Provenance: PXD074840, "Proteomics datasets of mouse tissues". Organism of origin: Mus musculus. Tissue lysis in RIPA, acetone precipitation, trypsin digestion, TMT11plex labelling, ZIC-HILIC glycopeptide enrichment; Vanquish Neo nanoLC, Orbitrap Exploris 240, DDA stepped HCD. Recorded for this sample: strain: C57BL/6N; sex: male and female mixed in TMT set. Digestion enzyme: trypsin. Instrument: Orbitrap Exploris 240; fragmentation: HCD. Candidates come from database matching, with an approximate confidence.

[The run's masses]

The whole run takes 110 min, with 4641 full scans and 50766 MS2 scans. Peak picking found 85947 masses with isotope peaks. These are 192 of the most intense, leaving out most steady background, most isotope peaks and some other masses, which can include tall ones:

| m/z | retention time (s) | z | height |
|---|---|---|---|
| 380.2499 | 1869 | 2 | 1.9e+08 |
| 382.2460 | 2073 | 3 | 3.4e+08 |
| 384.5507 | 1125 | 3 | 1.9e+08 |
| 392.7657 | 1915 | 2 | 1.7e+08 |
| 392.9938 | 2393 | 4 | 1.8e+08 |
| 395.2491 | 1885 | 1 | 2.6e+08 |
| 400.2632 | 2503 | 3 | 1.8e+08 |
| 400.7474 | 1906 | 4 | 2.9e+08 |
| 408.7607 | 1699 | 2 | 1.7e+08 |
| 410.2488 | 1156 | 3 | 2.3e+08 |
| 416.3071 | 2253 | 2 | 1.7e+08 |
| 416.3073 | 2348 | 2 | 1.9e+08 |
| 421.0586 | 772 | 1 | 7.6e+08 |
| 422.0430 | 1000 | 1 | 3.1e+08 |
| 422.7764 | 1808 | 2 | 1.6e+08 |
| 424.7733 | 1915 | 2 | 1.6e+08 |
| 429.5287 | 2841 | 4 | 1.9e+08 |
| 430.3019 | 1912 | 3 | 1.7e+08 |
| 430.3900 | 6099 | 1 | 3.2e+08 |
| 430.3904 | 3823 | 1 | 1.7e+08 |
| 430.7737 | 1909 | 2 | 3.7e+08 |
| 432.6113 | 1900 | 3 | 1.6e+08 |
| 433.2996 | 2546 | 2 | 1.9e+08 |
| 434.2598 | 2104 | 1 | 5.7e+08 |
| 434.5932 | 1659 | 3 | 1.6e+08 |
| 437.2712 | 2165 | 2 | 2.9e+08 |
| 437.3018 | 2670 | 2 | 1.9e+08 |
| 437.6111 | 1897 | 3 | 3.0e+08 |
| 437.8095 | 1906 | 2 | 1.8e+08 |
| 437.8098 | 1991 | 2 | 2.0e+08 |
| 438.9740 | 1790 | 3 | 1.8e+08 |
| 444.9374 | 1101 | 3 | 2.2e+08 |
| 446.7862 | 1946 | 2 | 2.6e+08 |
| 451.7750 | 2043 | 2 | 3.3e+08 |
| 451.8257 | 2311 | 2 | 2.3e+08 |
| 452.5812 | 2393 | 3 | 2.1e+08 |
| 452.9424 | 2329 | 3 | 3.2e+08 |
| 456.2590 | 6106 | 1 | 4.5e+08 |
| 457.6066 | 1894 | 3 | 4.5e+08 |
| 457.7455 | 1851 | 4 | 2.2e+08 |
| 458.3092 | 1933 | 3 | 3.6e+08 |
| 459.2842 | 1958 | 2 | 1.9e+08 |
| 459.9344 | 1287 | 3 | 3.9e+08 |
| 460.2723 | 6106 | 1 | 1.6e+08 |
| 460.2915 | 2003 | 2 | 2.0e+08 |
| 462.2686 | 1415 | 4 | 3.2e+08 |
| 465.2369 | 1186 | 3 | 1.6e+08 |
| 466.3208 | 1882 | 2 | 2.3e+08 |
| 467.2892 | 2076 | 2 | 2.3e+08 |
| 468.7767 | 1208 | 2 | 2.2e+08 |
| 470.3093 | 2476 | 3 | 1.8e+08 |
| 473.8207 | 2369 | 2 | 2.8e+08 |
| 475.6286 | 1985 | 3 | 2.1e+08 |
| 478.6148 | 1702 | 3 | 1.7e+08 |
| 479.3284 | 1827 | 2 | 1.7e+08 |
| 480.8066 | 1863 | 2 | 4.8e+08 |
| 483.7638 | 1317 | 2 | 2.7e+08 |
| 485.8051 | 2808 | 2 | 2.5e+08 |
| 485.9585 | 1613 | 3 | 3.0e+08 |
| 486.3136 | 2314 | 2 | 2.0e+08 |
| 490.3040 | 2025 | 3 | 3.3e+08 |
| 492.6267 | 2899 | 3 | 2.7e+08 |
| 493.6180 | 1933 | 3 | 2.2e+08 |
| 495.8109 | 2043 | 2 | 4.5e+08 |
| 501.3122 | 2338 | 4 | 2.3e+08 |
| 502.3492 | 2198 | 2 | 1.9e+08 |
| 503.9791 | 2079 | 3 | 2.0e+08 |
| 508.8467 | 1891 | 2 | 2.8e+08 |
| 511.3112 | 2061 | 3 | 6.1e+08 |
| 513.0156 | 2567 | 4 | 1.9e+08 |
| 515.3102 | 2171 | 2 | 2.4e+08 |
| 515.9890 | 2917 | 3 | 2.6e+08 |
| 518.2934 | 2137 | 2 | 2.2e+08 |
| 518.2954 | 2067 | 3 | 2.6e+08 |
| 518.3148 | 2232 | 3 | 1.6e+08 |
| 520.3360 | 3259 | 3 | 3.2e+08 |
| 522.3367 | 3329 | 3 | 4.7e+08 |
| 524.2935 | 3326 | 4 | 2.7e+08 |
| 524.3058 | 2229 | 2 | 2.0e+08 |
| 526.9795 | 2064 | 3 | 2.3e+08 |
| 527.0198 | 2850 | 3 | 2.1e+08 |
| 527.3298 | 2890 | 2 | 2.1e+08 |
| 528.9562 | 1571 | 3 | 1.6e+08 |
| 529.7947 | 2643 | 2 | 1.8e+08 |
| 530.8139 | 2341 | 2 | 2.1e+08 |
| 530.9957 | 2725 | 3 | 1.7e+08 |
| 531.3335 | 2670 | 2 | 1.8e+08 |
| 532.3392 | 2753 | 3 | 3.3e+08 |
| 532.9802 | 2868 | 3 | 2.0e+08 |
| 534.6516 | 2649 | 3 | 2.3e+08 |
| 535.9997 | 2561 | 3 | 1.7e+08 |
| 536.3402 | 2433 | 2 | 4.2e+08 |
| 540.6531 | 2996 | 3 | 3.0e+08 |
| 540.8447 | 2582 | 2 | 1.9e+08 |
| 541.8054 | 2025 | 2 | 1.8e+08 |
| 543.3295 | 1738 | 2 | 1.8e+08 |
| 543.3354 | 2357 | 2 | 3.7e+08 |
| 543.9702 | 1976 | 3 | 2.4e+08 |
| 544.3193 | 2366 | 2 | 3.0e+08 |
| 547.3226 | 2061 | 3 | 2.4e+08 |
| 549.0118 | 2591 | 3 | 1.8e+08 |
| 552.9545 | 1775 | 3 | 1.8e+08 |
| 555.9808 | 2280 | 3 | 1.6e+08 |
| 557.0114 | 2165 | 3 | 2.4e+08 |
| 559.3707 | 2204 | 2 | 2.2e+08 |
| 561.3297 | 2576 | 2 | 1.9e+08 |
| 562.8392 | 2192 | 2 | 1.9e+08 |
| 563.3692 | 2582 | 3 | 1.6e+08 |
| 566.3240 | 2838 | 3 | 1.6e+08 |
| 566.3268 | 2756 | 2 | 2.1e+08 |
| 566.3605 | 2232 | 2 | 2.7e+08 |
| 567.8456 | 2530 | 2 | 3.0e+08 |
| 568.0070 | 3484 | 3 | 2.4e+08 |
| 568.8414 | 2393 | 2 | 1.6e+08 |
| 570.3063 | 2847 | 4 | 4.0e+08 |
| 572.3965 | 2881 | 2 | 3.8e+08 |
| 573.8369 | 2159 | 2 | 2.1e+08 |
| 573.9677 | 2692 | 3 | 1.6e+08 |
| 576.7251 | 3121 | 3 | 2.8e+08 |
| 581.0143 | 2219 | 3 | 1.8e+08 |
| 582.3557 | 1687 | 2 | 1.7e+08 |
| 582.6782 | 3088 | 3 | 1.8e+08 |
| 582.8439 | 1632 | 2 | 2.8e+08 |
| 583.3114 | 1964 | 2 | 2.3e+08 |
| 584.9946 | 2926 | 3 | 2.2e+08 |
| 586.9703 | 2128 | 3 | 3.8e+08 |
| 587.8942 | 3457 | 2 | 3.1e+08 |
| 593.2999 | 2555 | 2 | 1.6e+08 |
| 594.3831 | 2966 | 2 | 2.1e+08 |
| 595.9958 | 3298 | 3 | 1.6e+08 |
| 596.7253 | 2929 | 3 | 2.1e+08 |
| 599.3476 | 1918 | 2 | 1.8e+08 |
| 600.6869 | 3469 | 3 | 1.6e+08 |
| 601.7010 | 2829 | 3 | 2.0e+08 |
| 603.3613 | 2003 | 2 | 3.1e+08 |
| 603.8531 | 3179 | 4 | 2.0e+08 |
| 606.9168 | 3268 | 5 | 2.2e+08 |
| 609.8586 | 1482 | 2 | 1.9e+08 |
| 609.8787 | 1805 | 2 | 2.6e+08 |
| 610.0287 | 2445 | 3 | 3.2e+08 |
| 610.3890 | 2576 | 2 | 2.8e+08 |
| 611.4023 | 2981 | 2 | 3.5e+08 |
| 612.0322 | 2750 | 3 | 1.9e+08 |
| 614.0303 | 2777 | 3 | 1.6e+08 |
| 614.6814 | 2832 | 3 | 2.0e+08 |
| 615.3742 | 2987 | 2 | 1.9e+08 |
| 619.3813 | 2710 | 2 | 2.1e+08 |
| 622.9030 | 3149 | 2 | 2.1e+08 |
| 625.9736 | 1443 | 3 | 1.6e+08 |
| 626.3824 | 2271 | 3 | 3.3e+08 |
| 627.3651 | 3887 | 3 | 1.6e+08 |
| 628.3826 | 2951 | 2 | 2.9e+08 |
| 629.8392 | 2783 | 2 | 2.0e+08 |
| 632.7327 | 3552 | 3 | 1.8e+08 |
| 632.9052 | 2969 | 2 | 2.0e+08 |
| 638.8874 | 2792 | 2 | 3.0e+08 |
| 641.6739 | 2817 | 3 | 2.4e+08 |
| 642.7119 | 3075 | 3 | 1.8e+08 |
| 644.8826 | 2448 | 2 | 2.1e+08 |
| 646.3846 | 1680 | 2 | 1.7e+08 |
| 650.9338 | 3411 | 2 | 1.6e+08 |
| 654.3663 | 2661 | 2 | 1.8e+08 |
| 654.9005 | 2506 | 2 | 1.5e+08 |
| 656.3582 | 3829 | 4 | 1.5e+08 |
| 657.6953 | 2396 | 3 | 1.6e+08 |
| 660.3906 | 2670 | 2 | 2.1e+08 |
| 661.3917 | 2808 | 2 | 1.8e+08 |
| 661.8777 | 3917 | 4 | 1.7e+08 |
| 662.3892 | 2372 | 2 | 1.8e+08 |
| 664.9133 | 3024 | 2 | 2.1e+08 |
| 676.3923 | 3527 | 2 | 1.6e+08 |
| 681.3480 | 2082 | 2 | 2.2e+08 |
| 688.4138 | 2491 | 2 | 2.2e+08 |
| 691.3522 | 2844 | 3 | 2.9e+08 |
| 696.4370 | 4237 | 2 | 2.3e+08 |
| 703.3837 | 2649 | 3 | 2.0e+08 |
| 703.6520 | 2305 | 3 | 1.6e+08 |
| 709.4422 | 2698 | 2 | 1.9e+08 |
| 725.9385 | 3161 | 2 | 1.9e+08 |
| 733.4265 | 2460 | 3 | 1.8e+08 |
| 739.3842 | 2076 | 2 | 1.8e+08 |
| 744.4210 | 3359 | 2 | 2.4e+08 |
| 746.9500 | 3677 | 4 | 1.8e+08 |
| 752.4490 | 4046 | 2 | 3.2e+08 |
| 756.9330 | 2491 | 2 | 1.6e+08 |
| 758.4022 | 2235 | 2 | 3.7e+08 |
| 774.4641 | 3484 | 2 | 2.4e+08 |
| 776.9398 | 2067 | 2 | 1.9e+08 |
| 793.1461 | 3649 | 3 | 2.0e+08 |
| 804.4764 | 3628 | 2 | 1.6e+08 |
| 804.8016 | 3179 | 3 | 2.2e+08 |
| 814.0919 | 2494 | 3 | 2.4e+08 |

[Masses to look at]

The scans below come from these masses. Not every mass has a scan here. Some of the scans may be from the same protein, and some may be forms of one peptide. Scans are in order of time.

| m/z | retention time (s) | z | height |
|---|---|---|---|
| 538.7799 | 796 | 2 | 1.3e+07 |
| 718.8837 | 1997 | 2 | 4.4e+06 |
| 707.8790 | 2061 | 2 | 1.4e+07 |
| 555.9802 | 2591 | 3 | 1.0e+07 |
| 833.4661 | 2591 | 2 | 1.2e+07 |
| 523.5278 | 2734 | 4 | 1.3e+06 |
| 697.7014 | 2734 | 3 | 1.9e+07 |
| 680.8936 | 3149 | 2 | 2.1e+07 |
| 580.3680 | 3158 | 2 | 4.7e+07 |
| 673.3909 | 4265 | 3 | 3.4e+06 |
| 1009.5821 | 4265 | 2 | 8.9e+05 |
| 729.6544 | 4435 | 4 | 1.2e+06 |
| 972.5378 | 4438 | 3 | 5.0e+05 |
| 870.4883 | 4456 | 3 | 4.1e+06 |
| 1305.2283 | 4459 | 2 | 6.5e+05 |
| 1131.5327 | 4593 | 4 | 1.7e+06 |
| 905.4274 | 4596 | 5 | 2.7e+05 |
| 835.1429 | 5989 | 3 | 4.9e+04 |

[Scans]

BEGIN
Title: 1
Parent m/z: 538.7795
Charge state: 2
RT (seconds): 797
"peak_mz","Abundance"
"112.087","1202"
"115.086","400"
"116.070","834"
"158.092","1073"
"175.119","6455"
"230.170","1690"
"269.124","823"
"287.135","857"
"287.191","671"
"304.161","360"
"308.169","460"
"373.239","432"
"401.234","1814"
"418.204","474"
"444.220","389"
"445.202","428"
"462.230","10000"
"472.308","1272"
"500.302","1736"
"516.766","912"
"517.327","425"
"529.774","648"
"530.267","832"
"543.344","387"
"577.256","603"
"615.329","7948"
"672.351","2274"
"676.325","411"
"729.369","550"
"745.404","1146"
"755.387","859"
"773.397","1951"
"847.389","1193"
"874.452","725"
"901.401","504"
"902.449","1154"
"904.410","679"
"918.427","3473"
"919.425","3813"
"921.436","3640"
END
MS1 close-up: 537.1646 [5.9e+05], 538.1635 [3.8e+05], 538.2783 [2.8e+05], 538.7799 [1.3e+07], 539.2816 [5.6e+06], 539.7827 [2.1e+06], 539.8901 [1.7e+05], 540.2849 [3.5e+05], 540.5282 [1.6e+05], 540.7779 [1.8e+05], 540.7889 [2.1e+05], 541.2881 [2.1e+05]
Ions assigned:
ion	m/z
y1 +R	175.12
y2 +E	304.16
y4 +GT	462.23
y5 +D	577.26
y6 +V	676.33
b1 +[TMT6plex]-G	287.19
b2 +N	401.23
b3 +V	500.30
b4 +D	615.33
b5 +G	672.35
b6 +T	773.40
b7 +E	902.45
y1-NH3	158.09
y2-NH3	287.14
y4-H2O	444.22
y4-NH3	445.20
b6-H2O	755.39
a2	373.24
a3	472.31
a6	745.40
precursor-H2O^2	529.77
precursor-NH3^2	530.27
imm. R-NH3	112.09
intact tag	230.17
Candidate: [TMT6plex]-GNVDGTER
Confidence in the match: 0.99
Source protein: Low-density lipoprotein receptor-related protein 2 (Lrp2, A2ARV4)

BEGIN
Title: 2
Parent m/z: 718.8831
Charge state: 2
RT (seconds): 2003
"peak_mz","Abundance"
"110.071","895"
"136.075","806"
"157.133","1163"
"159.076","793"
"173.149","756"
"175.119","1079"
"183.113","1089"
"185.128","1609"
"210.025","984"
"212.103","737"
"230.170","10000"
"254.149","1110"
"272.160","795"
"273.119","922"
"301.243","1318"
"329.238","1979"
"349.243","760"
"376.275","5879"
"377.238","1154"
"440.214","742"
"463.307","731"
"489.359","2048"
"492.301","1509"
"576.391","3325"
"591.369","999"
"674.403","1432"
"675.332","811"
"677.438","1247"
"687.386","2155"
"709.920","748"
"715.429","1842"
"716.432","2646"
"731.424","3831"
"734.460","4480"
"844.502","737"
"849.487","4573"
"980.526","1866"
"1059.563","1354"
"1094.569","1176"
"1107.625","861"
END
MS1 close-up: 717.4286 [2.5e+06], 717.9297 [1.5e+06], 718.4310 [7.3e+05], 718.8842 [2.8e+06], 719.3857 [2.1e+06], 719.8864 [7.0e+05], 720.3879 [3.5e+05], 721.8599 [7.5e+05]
Ions assigned:
ion	m/z
y1 +K[TMT6plex]	376.28
y2 +L	489.36
y3 +S	576.39
y4 +T	677.44
y5 +G	734.46
y6 +D	849.49
y7 +M	980.53
y8 +N	1094.57
b2 +IA	185.13
b3 +S	272.16
b3-H2O	254.15
b5-NH3	440.21
a2	157.13
AS internal	159.08
SAN internal	273.12
intact tag	230.17
Candidate: IASANMDGTSLK[TMT6plex]
Confidence in the match: 0.99
Source protein: Low-density lipoprotein receptor-related protein 2 (Lrp2, A2ARV4)

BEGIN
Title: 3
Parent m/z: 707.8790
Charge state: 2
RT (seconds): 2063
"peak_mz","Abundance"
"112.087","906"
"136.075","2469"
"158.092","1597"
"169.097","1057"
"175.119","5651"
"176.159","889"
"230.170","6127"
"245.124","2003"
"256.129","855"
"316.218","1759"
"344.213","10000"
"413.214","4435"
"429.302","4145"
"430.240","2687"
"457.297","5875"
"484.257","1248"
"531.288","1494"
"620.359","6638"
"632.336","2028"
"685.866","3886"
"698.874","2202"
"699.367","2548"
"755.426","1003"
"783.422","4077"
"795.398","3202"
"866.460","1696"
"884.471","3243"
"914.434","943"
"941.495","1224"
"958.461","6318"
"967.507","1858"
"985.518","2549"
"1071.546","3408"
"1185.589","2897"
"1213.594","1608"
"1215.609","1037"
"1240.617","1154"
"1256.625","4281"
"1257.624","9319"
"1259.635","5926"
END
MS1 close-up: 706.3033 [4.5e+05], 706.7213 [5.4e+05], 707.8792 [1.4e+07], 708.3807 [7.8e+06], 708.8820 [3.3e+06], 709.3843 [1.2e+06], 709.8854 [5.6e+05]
Ions assigned:
ion	m/z
y1 +R	175.12
y4 +PAS	430.24
y5 +T	531.29
y6 +T	632.34
y7 +Y	795.40
y8 +Y	958.46
y9 +I	1071.55
b1 +[TMT6plex]-N	344.21
b2 +I	457.30
b3 +Y	620.36
b4 +Y	783.42
b5 +T	884.47
b6 +T	985.52
y1-NH3	158.09
y2-NH3	245.12
y4-NH3	413.21
b5-H2O	866.46
b6-H2O	967.51
a1	316.22
a2	429.30
a4	755.43
precursor-H2O^2	698.87
precursor-NH3^2	699.37
PA internal	169.10
PAS internal	256.13
imm. R-NH3	112.09
imm. Y	136.08
intact tag	230.17
Candidate: [TMT6plex]-NIYYTTPASR
Confidence in the match: 0.99
Source protein: Low-density lipoprotein receptor-related protein 2 (Lrp2, A2ARV4)

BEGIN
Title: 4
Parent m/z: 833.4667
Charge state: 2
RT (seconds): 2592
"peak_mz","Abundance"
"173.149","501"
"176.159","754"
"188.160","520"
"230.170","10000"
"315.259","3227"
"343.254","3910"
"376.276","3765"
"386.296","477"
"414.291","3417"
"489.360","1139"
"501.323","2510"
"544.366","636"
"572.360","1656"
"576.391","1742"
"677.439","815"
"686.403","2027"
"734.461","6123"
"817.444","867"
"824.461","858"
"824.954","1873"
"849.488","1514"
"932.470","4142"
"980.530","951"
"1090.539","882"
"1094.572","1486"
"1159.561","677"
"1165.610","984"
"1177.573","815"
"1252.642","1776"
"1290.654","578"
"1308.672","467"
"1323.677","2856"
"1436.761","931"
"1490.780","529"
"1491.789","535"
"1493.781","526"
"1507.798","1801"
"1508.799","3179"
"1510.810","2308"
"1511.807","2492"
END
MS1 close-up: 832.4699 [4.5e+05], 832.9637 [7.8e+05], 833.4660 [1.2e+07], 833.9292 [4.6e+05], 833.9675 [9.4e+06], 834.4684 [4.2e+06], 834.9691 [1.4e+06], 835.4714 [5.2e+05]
Against scan 2, the neutral mass is about 229.17 Da heavier. Recurring here: scan 2's y1, y2, y3, y4, y5, y6, y7 and y8. Moved by the same mass: that scan's b2 to 414.29, b3 to 501.32.
Ions assigned:
ion	m/z
y1 +K[TMT6plex]	376.28
y2 +L	489.36
y3 +S	576.39
y4 +T	677.44
y5 +G	734.46
y6 +D	849.49
y7 +M	980.53
y8 +N	1094.57
y9 +A	1165.61
y10 +S	1252.64
y11 +A	1323.68
b1 +[TMT6plex]-I	343.25
b2 +A	414.29
b3 +S	501.32
b4 +A	572.36
b5 +N	686.40
b6 +M	817.44
b7 +D	932.47
b9 +GT	1090.54
b10 +S	1177.57
b11 +L	1290.65
b10-H2O	1159.56
a1	315.26
a2	386.30
a4	544.37
precursor-H2O^2	824.46
precursor-NH3^2	824.95
intact tag	230.17
Candidate: [TMT6plex]-IASANMDGTSLK[TMT6plex]
Confidence in the match: 0.99
Source protein: Low-density lipoprotein receptor-related protein 2 (Lrp2, A2ARV4)

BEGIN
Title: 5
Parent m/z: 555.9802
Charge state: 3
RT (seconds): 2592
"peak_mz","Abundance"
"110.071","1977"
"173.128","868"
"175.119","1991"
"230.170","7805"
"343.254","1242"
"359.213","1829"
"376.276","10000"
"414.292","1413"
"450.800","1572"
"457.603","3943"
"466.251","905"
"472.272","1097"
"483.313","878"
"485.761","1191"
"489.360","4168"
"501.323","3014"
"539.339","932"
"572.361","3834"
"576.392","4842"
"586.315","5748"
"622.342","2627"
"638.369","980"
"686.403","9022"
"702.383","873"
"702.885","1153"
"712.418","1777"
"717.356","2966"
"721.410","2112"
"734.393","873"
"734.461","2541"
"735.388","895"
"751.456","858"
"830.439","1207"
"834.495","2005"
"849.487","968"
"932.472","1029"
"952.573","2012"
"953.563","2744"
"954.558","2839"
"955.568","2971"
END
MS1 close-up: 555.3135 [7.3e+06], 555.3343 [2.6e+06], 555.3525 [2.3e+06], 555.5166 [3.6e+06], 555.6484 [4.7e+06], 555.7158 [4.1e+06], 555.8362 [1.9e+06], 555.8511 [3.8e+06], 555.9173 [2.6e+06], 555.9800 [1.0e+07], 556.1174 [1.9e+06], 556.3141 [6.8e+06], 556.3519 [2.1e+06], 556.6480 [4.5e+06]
Same neutral mass as scan 4, at another charge and at about the same time. Recurring here: scan 4's b4, b5, b7, y1, y2, y3, y5 and y6.
Ions assigned:
ion	m/z
y1 +K[TMT6plex]	376.28
y2 +L	489.36
y3 +S	576.39
y5 +GT	734.46
y6 +D	849.49
b1 +[TMT6plex]-I	343.25
b2 +A	414.29
b3 +S	501.32
b4 +A	572.36
b5 +N	686.40
b7 +MD	932.47
b3-H2O	483.31
intact tag	230.17
Candidate: [TMT6plex]-IASANMDGTSLK[TMT6plex]
Confidence in the match: 0.99
Source protein: Low-density lipoprotein receptor-related protein 2 (Lrp2, A2ARV4)

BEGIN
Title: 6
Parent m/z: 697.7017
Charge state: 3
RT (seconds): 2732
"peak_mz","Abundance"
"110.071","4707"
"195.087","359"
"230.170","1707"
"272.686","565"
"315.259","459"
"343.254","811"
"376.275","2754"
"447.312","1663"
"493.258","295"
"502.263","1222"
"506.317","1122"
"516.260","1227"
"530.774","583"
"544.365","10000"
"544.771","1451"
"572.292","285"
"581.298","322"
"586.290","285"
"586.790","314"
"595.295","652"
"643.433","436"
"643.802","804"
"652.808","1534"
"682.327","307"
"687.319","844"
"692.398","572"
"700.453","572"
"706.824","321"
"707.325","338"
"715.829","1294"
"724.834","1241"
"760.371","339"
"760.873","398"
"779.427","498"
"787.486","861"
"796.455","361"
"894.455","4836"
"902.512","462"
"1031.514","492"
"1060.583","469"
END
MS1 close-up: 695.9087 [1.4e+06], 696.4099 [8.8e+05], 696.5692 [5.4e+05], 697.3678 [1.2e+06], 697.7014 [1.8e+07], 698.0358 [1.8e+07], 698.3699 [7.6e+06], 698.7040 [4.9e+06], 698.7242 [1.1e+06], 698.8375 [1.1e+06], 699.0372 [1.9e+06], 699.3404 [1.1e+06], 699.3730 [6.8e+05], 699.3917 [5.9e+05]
Ions assigned:
ion	m/z
y1 +K[TMT6plex]	376.28
y2 +A	447.31
y3 +P	544.37
y3^2	272.69
y4 +V	643.43
y5 +G	700.45
y6 +S	787.49
y7 +D	902.51
y9 +GT	1060.58
b1 +[TMT6plex]-L	343.25
b2 +Y	506.32
b3 +W	692.40
b4 +S	779.43
b5 +D	894.46
b6 +H	1031.51
b6^2	516.26
b7^2 +G	544.77
b8^2 +T	595.30
b9^2 +D	652.81
b11^2 +SG	724.83
b8-H2O^2	586.29
b9-H2O^2	643.80
b10-H2O^2	687.32
b11-H2O^2	715.83
a1	315.26
HG internal	195.09
imm. H	110.07
intact tag	230.17
b8-H2O^2 M+1	586.79
Candidate: [TMT6plex]-LYWSDHGTDSGVPAK[TMT6plex]
Confidence in the match: 0.99
Source protein: Low-density lipoprotein receptor-related protein 2 (Lrp2, A2ARV4)

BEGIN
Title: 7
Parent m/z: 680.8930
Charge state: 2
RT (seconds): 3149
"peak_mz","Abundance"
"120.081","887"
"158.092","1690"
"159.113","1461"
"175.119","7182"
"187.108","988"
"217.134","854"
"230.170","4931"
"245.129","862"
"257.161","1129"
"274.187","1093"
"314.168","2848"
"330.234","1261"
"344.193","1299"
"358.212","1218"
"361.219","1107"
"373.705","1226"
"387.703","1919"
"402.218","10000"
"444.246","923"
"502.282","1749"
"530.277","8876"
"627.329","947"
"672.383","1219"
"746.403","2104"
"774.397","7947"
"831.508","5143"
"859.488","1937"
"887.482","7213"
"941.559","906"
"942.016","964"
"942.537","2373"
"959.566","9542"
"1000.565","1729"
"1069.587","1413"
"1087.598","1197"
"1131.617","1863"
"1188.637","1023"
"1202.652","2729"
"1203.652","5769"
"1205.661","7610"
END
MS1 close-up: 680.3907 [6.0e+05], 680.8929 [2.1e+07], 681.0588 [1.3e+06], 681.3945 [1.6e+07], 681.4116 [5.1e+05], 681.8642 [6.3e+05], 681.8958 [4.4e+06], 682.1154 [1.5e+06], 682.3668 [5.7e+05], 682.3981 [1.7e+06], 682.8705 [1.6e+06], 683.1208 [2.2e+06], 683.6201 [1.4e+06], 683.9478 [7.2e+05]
Ions assigned:
ion	m/z
y1 +R	175.12
y2 +V	274.19
y3 +S	361.22
y7	831.51
y8 +Q	959.57
b2 +[TMT6plex]-GD	402.22
b3 +Q	530.28
b4 +P	627.33
b5 +F	774.40
b6 +L	887.48
b7 +I	1000.57
b8 +S	1087.60
y1-NH3	158.09
y2-NH3	257.16
y3-NH3	344.19
y8-H2O	941.56
y8-NH3	942.54
b8-H2O	1069.59
a3	502.28
a5	746.40
a6	859.49
precursor-NH3^2	672.38
SV-CO internal	159.11
SV internal	187.11
PF-CO internal	217.13
PF internal	245.13
PFL internal	358.21
imm. F	120.08
intact tag	230.17
Candidate: [TMT6plex]-GDQPFLISVR
Confidence in the match: 0.99
Source protein: Low-density lipoprotein receptor-related protein 2 (Lrp2, A2ARV4)

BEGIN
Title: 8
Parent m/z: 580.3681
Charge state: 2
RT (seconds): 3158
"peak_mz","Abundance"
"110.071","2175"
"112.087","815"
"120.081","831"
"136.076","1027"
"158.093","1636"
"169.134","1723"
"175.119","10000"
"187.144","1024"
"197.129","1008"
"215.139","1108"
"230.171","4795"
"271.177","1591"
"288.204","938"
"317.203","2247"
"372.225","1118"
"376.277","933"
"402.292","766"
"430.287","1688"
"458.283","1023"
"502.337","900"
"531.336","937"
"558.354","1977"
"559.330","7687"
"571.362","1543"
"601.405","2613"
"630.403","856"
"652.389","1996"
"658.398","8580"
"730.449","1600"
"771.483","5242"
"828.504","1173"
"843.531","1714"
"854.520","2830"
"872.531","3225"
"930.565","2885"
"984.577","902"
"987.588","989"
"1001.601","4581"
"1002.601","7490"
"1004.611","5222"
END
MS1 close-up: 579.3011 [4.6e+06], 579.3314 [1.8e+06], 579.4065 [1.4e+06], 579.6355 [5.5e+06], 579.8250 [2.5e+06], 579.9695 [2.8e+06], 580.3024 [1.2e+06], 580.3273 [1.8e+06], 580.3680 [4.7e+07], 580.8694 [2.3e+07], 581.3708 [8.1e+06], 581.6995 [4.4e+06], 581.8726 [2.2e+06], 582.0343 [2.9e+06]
Ions assigned:
ion	m/z
y1 +R	175.12
y2 +L	288.20
y4 +LT	502.34
y5 +V	601.41
y6 +E	730.45
y7 +I	843.53
b1 +[TMT6plex]-S	317.20
b2 +I	430.29
b3 +E	559.33
b4 +V	658.40
b5 +L	771.48
b6 +T	872.53
y1-NH3	158.09
y2-NH3	271.18
y3-NH3	372.23
b6-H2O	854.52
a2	402.29
a3	531.34
a4	630.40
precursor-H2O^2	571.36
LT-CO internal	187.14
LT-H2O internal	197.13
LT internal	215.14
imm. R-NH3	112.09
intact tag	230.17
Candidate: [TMT6plex]-SIEVLTLR
Confidence in the match: 0.99
Source protein: Low-density lipoprotein receptor-related protein 2 (Lrp2, A2ARV4)

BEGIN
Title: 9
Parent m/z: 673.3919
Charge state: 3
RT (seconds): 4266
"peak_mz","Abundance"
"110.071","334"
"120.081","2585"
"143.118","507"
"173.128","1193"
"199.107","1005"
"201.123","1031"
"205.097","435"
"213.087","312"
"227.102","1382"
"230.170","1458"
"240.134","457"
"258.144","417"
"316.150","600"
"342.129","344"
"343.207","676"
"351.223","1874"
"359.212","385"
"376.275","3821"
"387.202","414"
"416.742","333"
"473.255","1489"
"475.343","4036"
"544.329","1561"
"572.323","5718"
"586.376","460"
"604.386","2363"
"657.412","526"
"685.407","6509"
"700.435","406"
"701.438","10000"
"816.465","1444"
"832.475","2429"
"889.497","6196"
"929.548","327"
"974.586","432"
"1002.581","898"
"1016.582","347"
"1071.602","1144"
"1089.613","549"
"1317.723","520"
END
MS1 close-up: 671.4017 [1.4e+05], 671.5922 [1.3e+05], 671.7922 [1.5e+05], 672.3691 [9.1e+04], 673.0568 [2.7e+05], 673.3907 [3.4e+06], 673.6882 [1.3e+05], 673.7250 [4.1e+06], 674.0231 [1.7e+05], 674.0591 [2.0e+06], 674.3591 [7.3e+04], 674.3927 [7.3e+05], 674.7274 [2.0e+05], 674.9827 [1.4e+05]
Ions assigned:
ion	m/z
y1 +K[TMT6plex]	376.28
y2 +V	475.34
y3 +E	604.39
y4 +P	701.44
y4^2	351.22
y5 +D	816.47
y6 +L	929.55
y7 +S	1016.58
b1 +[TMT6plex]-E	359.21
b2 +N	473.26
b3 +V	572.32
b4 +I	685.41
b5 +F	832.48
b6 +G	889.50
b7 +I	1002.58
b8 +S	1089.61
b10 +LD	1317.72
y3-H2O	586.38
b8-H2O	1071.60
a3	544.33
a4	657.41
a7	974.59
IS-CO internal	173.13
PE-CO internal	199.11
IS internal	201.12
FG internal	205.10
DP internal	213.09
PE internal	227.10
GIS-H2O internal	240.13
GIS internal	258.14
SLD internal	316.15
DPE internal	342.13
imm. F	120.08
intact tag	230.17
Candidate: [TMT6plex]-ENVIFGISLDPEVK[TMT6plex]
Confidence in the match: 0.99
Source protein: Low-density lipoprotein receptor-related protein 2 (Lrp2, A2ARV4)

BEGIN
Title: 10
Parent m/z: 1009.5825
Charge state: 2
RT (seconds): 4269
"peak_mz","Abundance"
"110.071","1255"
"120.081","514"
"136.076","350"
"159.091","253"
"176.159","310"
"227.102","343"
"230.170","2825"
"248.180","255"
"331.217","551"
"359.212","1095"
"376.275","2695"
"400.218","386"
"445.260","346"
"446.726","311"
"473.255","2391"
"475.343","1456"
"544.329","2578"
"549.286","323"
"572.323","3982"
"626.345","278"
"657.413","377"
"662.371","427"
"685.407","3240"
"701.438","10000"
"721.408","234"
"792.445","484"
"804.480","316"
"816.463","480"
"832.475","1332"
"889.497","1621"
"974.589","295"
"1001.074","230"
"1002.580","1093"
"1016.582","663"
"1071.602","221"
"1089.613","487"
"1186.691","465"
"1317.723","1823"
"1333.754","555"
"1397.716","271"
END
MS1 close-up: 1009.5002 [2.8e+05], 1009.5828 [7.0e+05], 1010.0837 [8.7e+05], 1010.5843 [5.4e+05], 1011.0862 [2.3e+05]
The same neutral mass as scan 9, in a different charge state and at about the same time. Shared peaks include scan 9's b7, b8, b10, y1, y2, y4, y5 and y7.
Ions assigned:
ion	m/z
y1 +K[TMT6plex]	376.28
y2 +V	475.34
y4 +PE	701.44
y5 +D	816.46
y7 +SL	1016.58
y9 +GI	1186.69
y10 +F	1333.75
b1 +[TMT6plex]-E	359.21
b2 +N	473.26
b3 +V	572.32
b4 +I	685.41
b5 +F	832.48
b6 +G	889.50
b7 +I	1002.58
b8 +S	1089.61
b10 +LD	1317.72
b8-H2O	1071.60
a1	331.22
a2	445.26
a3	544.33
a4	657.41
a5	804.48
a7	974.59
precursor-NH3^2	1001.07
PE internal	227.10
imm. F	120.08
intact tag	230.17
Candidate: [TMT6plex]-ENVIFGISLDPEVK[TMT6plex]
Confidence in the match: 0.99
Source protein: Low-density lipoprotein receptor-related protein 2 (Lrp2, A2ARV4)

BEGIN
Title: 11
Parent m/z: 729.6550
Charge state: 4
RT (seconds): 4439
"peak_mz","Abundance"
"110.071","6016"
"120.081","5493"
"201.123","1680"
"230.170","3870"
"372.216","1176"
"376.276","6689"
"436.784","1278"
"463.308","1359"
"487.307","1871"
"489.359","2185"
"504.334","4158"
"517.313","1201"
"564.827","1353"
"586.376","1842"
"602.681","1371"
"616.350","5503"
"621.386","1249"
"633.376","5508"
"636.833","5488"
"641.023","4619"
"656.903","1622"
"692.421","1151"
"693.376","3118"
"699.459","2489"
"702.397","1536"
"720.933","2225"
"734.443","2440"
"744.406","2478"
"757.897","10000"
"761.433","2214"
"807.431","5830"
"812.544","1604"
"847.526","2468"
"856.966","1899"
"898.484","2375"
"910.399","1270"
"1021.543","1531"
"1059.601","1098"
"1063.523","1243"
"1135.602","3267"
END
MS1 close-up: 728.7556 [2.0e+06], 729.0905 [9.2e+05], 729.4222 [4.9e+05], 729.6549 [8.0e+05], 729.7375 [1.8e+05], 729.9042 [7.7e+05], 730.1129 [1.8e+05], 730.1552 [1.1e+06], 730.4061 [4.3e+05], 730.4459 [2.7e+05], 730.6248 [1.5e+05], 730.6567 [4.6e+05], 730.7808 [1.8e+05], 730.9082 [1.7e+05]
Ions assigned:
ion	m/z
y1 +K[TMT6plex]	376.28
y2 +Q	504.33
y3 +E	633.38
y4 +Q	761.43
b8	1135.60
b9^2 +H	636.83
b10^2 +L	693.38
b11^2 +E	757.90
b12^2 +V	807.43
b13^2 +V	856.97
b16^2 +TLD	1021.54
y2-NH3	487.31
y3-NH3	616.35
y4-NH3	744.41
y4-H2O^2	372.22
b14-H2O^2	898.48
VT internal	201.12
imm. H	110.07
imm. F	120.08
intact tag	230.17
Candidate: [TMT6plex]-ILFTGNMEHLEVVTLDIQEQK[TMT6plex]
Confidence in the match: 0.99
Source protein: Low-density lipoprotein receptor-related protein 2 (Lrp2, A2ARV4)

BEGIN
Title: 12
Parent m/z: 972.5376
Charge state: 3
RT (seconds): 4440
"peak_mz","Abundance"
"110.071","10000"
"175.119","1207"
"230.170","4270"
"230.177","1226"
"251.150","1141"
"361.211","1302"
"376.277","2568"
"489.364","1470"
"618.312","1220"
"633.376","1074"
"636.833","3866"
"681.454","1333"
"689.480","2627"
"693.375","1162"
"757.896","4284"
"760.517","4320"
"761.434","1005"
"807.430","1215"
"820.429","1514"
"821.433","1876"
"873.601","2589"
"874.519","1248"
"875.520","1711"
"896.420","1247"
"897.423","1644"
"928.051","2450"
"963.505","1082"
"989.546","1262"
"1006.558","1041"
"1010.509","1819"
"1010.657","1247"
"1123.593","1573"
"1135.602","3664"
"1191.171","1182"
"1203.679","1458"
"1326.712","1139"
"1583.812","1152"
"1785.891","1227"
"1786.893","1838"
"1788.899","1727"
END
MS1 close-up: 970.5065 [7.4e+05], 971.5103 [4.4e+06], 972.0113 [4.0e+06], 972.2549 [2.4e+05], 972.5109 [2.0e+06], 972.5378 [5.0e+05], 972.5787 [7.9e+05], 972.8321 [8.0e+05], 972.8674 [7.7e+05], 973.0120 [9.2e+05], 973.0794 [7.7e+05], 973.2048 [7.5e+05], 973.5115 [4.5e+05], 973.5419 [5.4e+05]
The same neutral mass as scan 11, at another charge and at about the same time. Shared peaks include that scan's b8, b9^2, b10^2, b11^2, b12^2, y1, y3 and y4.
Ions assigned:
ion	m/z
y1 +K[TMT6plex]	376.28
y3 +EQ	633.38
y4 +Q	761.43
y5 +I	874.52
y6 +D	989.55
y8 +TL	1203.68
b6	875.52
b7 +M	1006.56
b8 +E	1135.60
b9^2 +H	636.83
b10^2 +L	693.38
b11^2 +E	757.90
b12^2 +V	807.43
HL internal	251.15
imm. H	110.07
intact tag	230.17
Candidate: [TMT6plex]-ILFTGNMEHLEVVTLDIQEQK[TMT6plex]
Confidence in the match: 0.99
Source protein: Low-density lipoprotein receptor-related protein 2 (Lrp2, A2ARV4)

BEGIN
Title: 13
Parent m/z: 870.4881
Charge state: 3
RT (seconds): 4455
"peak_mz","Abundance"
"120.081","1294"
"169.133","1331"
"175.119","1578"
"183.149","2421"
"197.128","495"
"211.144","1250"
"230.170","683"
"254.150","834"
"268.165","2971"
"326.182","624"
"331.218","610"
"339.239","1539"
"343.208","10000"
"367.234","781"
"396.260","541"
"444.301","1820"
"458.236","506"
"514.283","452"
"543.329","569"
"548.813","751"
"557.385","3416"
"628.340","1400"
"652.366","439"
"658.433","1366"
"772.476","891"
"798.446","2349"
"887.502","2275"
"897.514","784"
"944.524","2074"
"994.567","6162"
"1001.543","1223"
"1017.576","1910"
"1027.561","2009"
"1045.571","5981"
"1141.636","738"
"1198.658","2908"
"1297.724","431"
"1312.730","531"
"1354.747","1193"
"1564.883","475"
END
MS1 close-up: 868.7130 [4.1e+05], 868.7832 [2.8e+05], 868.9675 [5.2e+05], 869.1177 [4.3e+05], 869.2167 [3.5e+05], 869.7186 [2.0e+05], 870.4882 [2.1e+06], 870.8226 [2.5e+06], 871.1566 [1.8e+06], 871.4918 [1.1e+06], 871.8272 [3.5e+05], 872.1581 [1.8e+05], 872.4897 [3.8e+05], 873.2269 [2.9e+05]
Ions assigned:
ion	m/z
y1 +R	175.12
y3 +PA	343.21
y4 +D	458.24
y6 +AV	628.34
y8 +GI	798.45
y9 +V	897.51
y10 +P	994.57
y11 +F	1141.64
y12 +G	1198.66
y13 +V	1297.72
y14 +G	1354.75
y16 +PL	1564.88
b1 +[TMT6plex]-T	331.22
b2 +L	444.30
b3 +I	557.39
b4 +T	658.43
b5 +N	772.48
b6 +D	887.50
b7 +G	944.52
b8 +T	1045.57
b11 +PLG	1312.73
y3-NH3	326.18
b8-H2O	1027.56
a8	1017.58
PV-CO internal	169.13
PL-CO internal	183.15
PV internal	197.13
PL internal	211.14
PVG internal	254.15
PLG internal	268.17
PLGV internal	367.23
imm. F	120.08
intact tag	230.17
Candidate: [TMT6plex]-TLITNDGTPLGVGFPVGIAVDPAR
Confidence in the match: 0.99
Source protein: Low-density lipoprotein receptor-related protein 2 (Lrp2, A2ARV4)

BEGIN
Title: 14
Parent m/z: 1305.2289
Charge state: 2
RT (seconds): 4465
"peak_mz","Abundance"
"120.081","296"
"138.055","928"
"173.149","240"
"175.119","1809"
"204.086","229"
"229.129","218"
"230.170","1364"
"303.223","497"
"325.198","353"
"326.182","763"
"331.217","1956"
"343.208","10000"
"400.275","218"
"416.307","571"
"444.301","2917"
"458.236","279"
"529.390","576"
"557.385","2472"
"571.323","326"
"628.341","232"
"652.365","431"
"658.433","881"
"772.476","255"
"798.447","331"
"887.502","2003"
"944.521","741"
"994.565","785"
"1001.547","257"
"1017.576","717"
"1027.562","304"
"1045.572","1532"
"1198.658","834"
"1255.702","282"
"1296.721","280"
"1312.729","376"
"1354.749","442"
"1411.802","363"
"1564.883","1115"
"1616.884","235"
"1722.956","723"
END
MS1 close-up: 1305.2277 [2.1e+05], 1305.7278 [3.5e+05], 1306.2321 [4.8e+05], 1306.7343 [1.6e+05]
Same neutral mass as scan 13, in a different charge state and at about the same time. Shared peaks include scan 13's y3, y4, y6, y8, y10, y12, y14 and y16.
Ions assigned:
ion	m/z
y1 +R	175.12
y3 +PA	343.21
y4 +D	458.24
y6 +AV	628.34
y8 +GI	798.45
y10 +PV	994.57
y12 +GF	1198.66
y14 +GV	1354.75
y16 +PL	1564.88
y18 +GT	1722.96
b1 +[TMT6plex]-T	331.22
b2 +L	444.30
b3 +I	557.39
b4 +T	658.43
b5 +N	772.48
b6 +D	887.50
b7 +G	944.52
b8 +T	1045.57
b10 +PL	1255.70
b11 +G	1312.73
b12 +V	1411.80
y2-NH3	229.13
y3-H2O	325.20
y3-NH3	326.18
b8-H2O	1027.56
a1	303.22
a2	416.31
a3	529.39
a8	1017.58
precursor-NH3^2	1296.72
PLGVGF internal	571.32
imm. F	120.08
intact tag	230.17
Candidate: [TMT6plex]-TLITNDGTPLGVGFPVGIAVDPAR
Confidence in the match: 0.99
Source protein: Low-density lipoprotein receptor-related protein 2 (Lrp2, A2ARV4)

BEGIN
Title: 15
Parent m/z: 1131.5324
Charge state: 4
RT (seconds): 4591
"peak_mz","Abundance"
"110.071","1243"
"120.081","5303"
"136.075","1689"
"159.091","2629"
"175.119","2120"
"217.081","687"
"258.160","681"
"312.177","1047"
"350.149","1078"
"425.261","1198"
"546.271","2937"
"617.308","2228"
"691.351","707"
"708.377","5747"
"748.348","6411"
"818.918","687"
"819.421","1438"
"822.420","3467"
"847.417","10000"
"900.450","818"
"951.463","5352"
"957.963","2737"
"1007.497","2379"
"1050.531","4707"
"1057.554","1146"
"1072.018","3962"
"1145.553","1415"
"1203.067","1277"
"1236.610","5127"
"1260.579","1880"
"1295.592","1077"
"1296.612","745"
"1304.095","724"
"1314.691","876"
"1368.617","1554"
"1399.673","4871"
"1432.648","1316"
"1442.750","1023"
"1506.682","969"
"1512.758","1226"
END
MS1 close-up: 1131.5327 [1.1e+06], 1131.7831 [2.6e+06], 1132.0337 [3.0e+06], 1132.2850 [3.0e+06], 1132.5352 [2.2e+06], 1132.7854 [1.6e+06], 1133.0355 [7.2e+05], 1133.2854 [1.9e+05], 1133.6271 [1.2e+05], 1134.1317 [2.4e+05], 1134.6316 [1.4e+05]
Ions assigned:
ion	m/z
y1 +R	175.12
y2 +H	312.18
y3 +I	425.26
y6 +PGE	708.38
y7 +N	822.42
y8 +E	951.46
y9 +V	1050.53
y10 +W	1236.61
y11 +Y	1399.67
y12 +I	1512.76
b3 +[TMT6plex]-SND	546.27
b4 +A	617.31
b5 +M	748.35
b6 +V	847.42
b8 +PI	1057.55
b11 +SGI	1314.69
b12 +Q	1442.75
b14^2 +HG	818.92
b15^2 +Y	900.45
b16^2 +D	957.96
b17^2 +V	1007.50
b18^2 +E	1072.02
b19^2 +F	1145.55
b20^2 +D	1203.07
b21^2 +D	1260.58
b22^2 +S	1304.10
b23^2 +E	1368.62
b24^2 +Q	1432.65
y6-NH3	691.35
b22-NH3^2	1295.59
a6	819.42
SE internal	217.08
YW internal	350.15
imm. H	110.07
imm. F	120.08
imm. Y	136.08
imm. W	159.09
Candidate: [TMT6plex]-SNDAMVPISGIQHGYDVEFDDSEQFIYWVENPGEIHR
Confidence in the match: 0.99
Source protein: Low-density lipoprotein receptor-related protein 2 (Lrp2, A2ARV4)

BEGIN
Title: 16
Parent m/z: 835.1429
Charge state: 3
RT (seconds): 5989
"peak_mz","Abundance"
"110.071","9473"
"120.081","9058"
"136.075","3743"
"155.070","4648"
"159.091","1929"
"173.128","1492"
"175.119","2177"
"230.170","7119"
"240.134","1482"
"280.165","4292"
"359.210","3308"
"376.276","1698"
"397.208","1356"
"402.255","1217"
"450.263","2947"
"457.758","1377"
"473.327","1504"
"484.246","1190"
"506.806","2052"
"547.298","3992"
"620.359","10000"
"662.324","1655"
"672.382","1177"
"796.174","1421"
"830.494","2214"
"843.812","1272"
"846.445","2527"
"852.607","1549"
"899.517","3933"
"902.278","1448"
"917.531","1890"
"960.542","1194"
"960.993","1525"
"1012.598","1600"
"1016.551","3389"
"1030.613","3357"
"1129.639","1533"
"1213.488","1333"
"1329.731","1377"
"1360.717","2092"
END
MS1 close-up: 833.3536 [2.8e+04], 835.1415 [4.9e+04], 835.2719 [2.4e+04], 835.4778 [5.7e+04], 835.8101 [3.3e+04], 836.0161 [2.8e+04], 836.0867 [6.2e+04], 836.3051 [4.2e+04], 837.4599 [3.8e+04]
Ions assigned:
ion	m/z
y1 +R	175.12
y4 +WVS	547.30
y5 +D	662.32
y7 +AL	846.45
y9 +GL	1016.55
y10 +L	1129.64
y13 +GSS	1360.72
b2 +[TMT6plex]-TA	402.26
b4 +FA	620.36
b6 +PL	830.49
b7 +S	917.53
b8 +L	1030.61
b7-H2O	899.52
b8-H2O	1012.60
imm. F	120.08
imm. W	159.09
intact tag	230.17
Candidate: [TMT6plex]-TAFAPLSLLGSSLGLALDWVSR
Confidence in the match: 0.99
Source protein: Low-density lipoprotein receptor-related protein 2 (Lrp2, A2ARV4)

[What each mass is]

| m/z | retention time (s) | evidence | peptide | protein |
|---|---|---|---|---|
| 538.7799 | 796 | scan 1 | [TMT6plex]-GNVDGTER | Lrp2 |
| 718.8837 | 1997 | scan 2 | IASANMDGTSLK[TMT6plex] | Lrp2 |
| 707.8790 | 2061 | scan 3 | [TMT6plex]-NIYYTTPASR | Lrp2 |
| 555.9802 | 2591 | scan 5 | [TMT6plex]-IASANMDGTSLK[TMT6plex] | Lrp2 |
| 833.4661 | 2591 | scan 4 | [TMT6plex]-IASANMDGTSLK[TMT6plex] | Lrp2 |
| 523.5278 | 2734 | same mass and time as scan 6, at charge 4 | [TMT6plex]-LYWSDHGTDSGVPAK[TMT6plex] | Lrp2 |
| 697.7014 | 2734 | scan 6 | [TMT6plex]-LYWSDHGTDSGVPAK[TMT6plex] | Lrp2 |
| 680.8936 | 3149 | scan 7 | [TMT6plex]-GDQPFLISVR | Lrp2 |
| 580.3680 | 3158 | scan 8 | [TMT6plex]-SIEVLTLR | Lrp2 |
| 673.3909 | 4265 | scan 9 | [TMT6plex]-ENVIFGISLDPEVK[TMT6plex] | Lrp2 |
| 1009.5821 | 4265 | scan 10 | [TMT6plex]-ENVIFGISLDPEVK[TMT6plex] | Lrp2 |
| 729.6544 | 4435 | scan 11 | [TMT6plex]-ILFTGNMEHLEVVTLDIQEQK[TMT6plex] | Lrp2 |
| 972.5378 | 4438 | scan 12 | [TMT6plex]-ILFTGNMEHLEVVTLDIQEQK[TMT6plex] | Lrp2 |
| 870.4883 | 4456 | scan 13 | [TMT6plex]-TLITNDGTPLGVGFPVGIAVDPAR | Lrp2 |
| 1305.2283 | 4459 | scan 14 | [TMT6plex]-TLITNDGTPLGVGFPVGIAVDPAR | Lrp2 |
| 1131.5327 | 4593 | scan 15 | [TMT6plex]-SNDAMVPISGIQHGYDVEFDDSEQFIYWVENPGEIHR | Lrp2 |
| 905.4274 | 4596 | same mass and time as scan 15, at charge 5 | [TMT6plex]-SNDAMVPISGIQHGYDVEFDDSEQFIYWVENPGEIHR | Lrp2 |
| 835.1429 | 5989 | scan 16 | [TMT6plex]-TAFAPLSLLGSSLGLALDWVSR | Lrp2 |

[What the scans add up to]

- Scans 1, 2, 3, 4, 5, 6, 7, 8, 9, 10, 11, 12, 13, 14, 15 and 16: 11 peptides of Low-density lipoprotein receptor-related protein 2 (Lrp2, A2ARV4). These scans cover residues 1744-1804, 1813-1852, 1860-1883, 1886-1933 and 1947-1954 of its 4660 residues.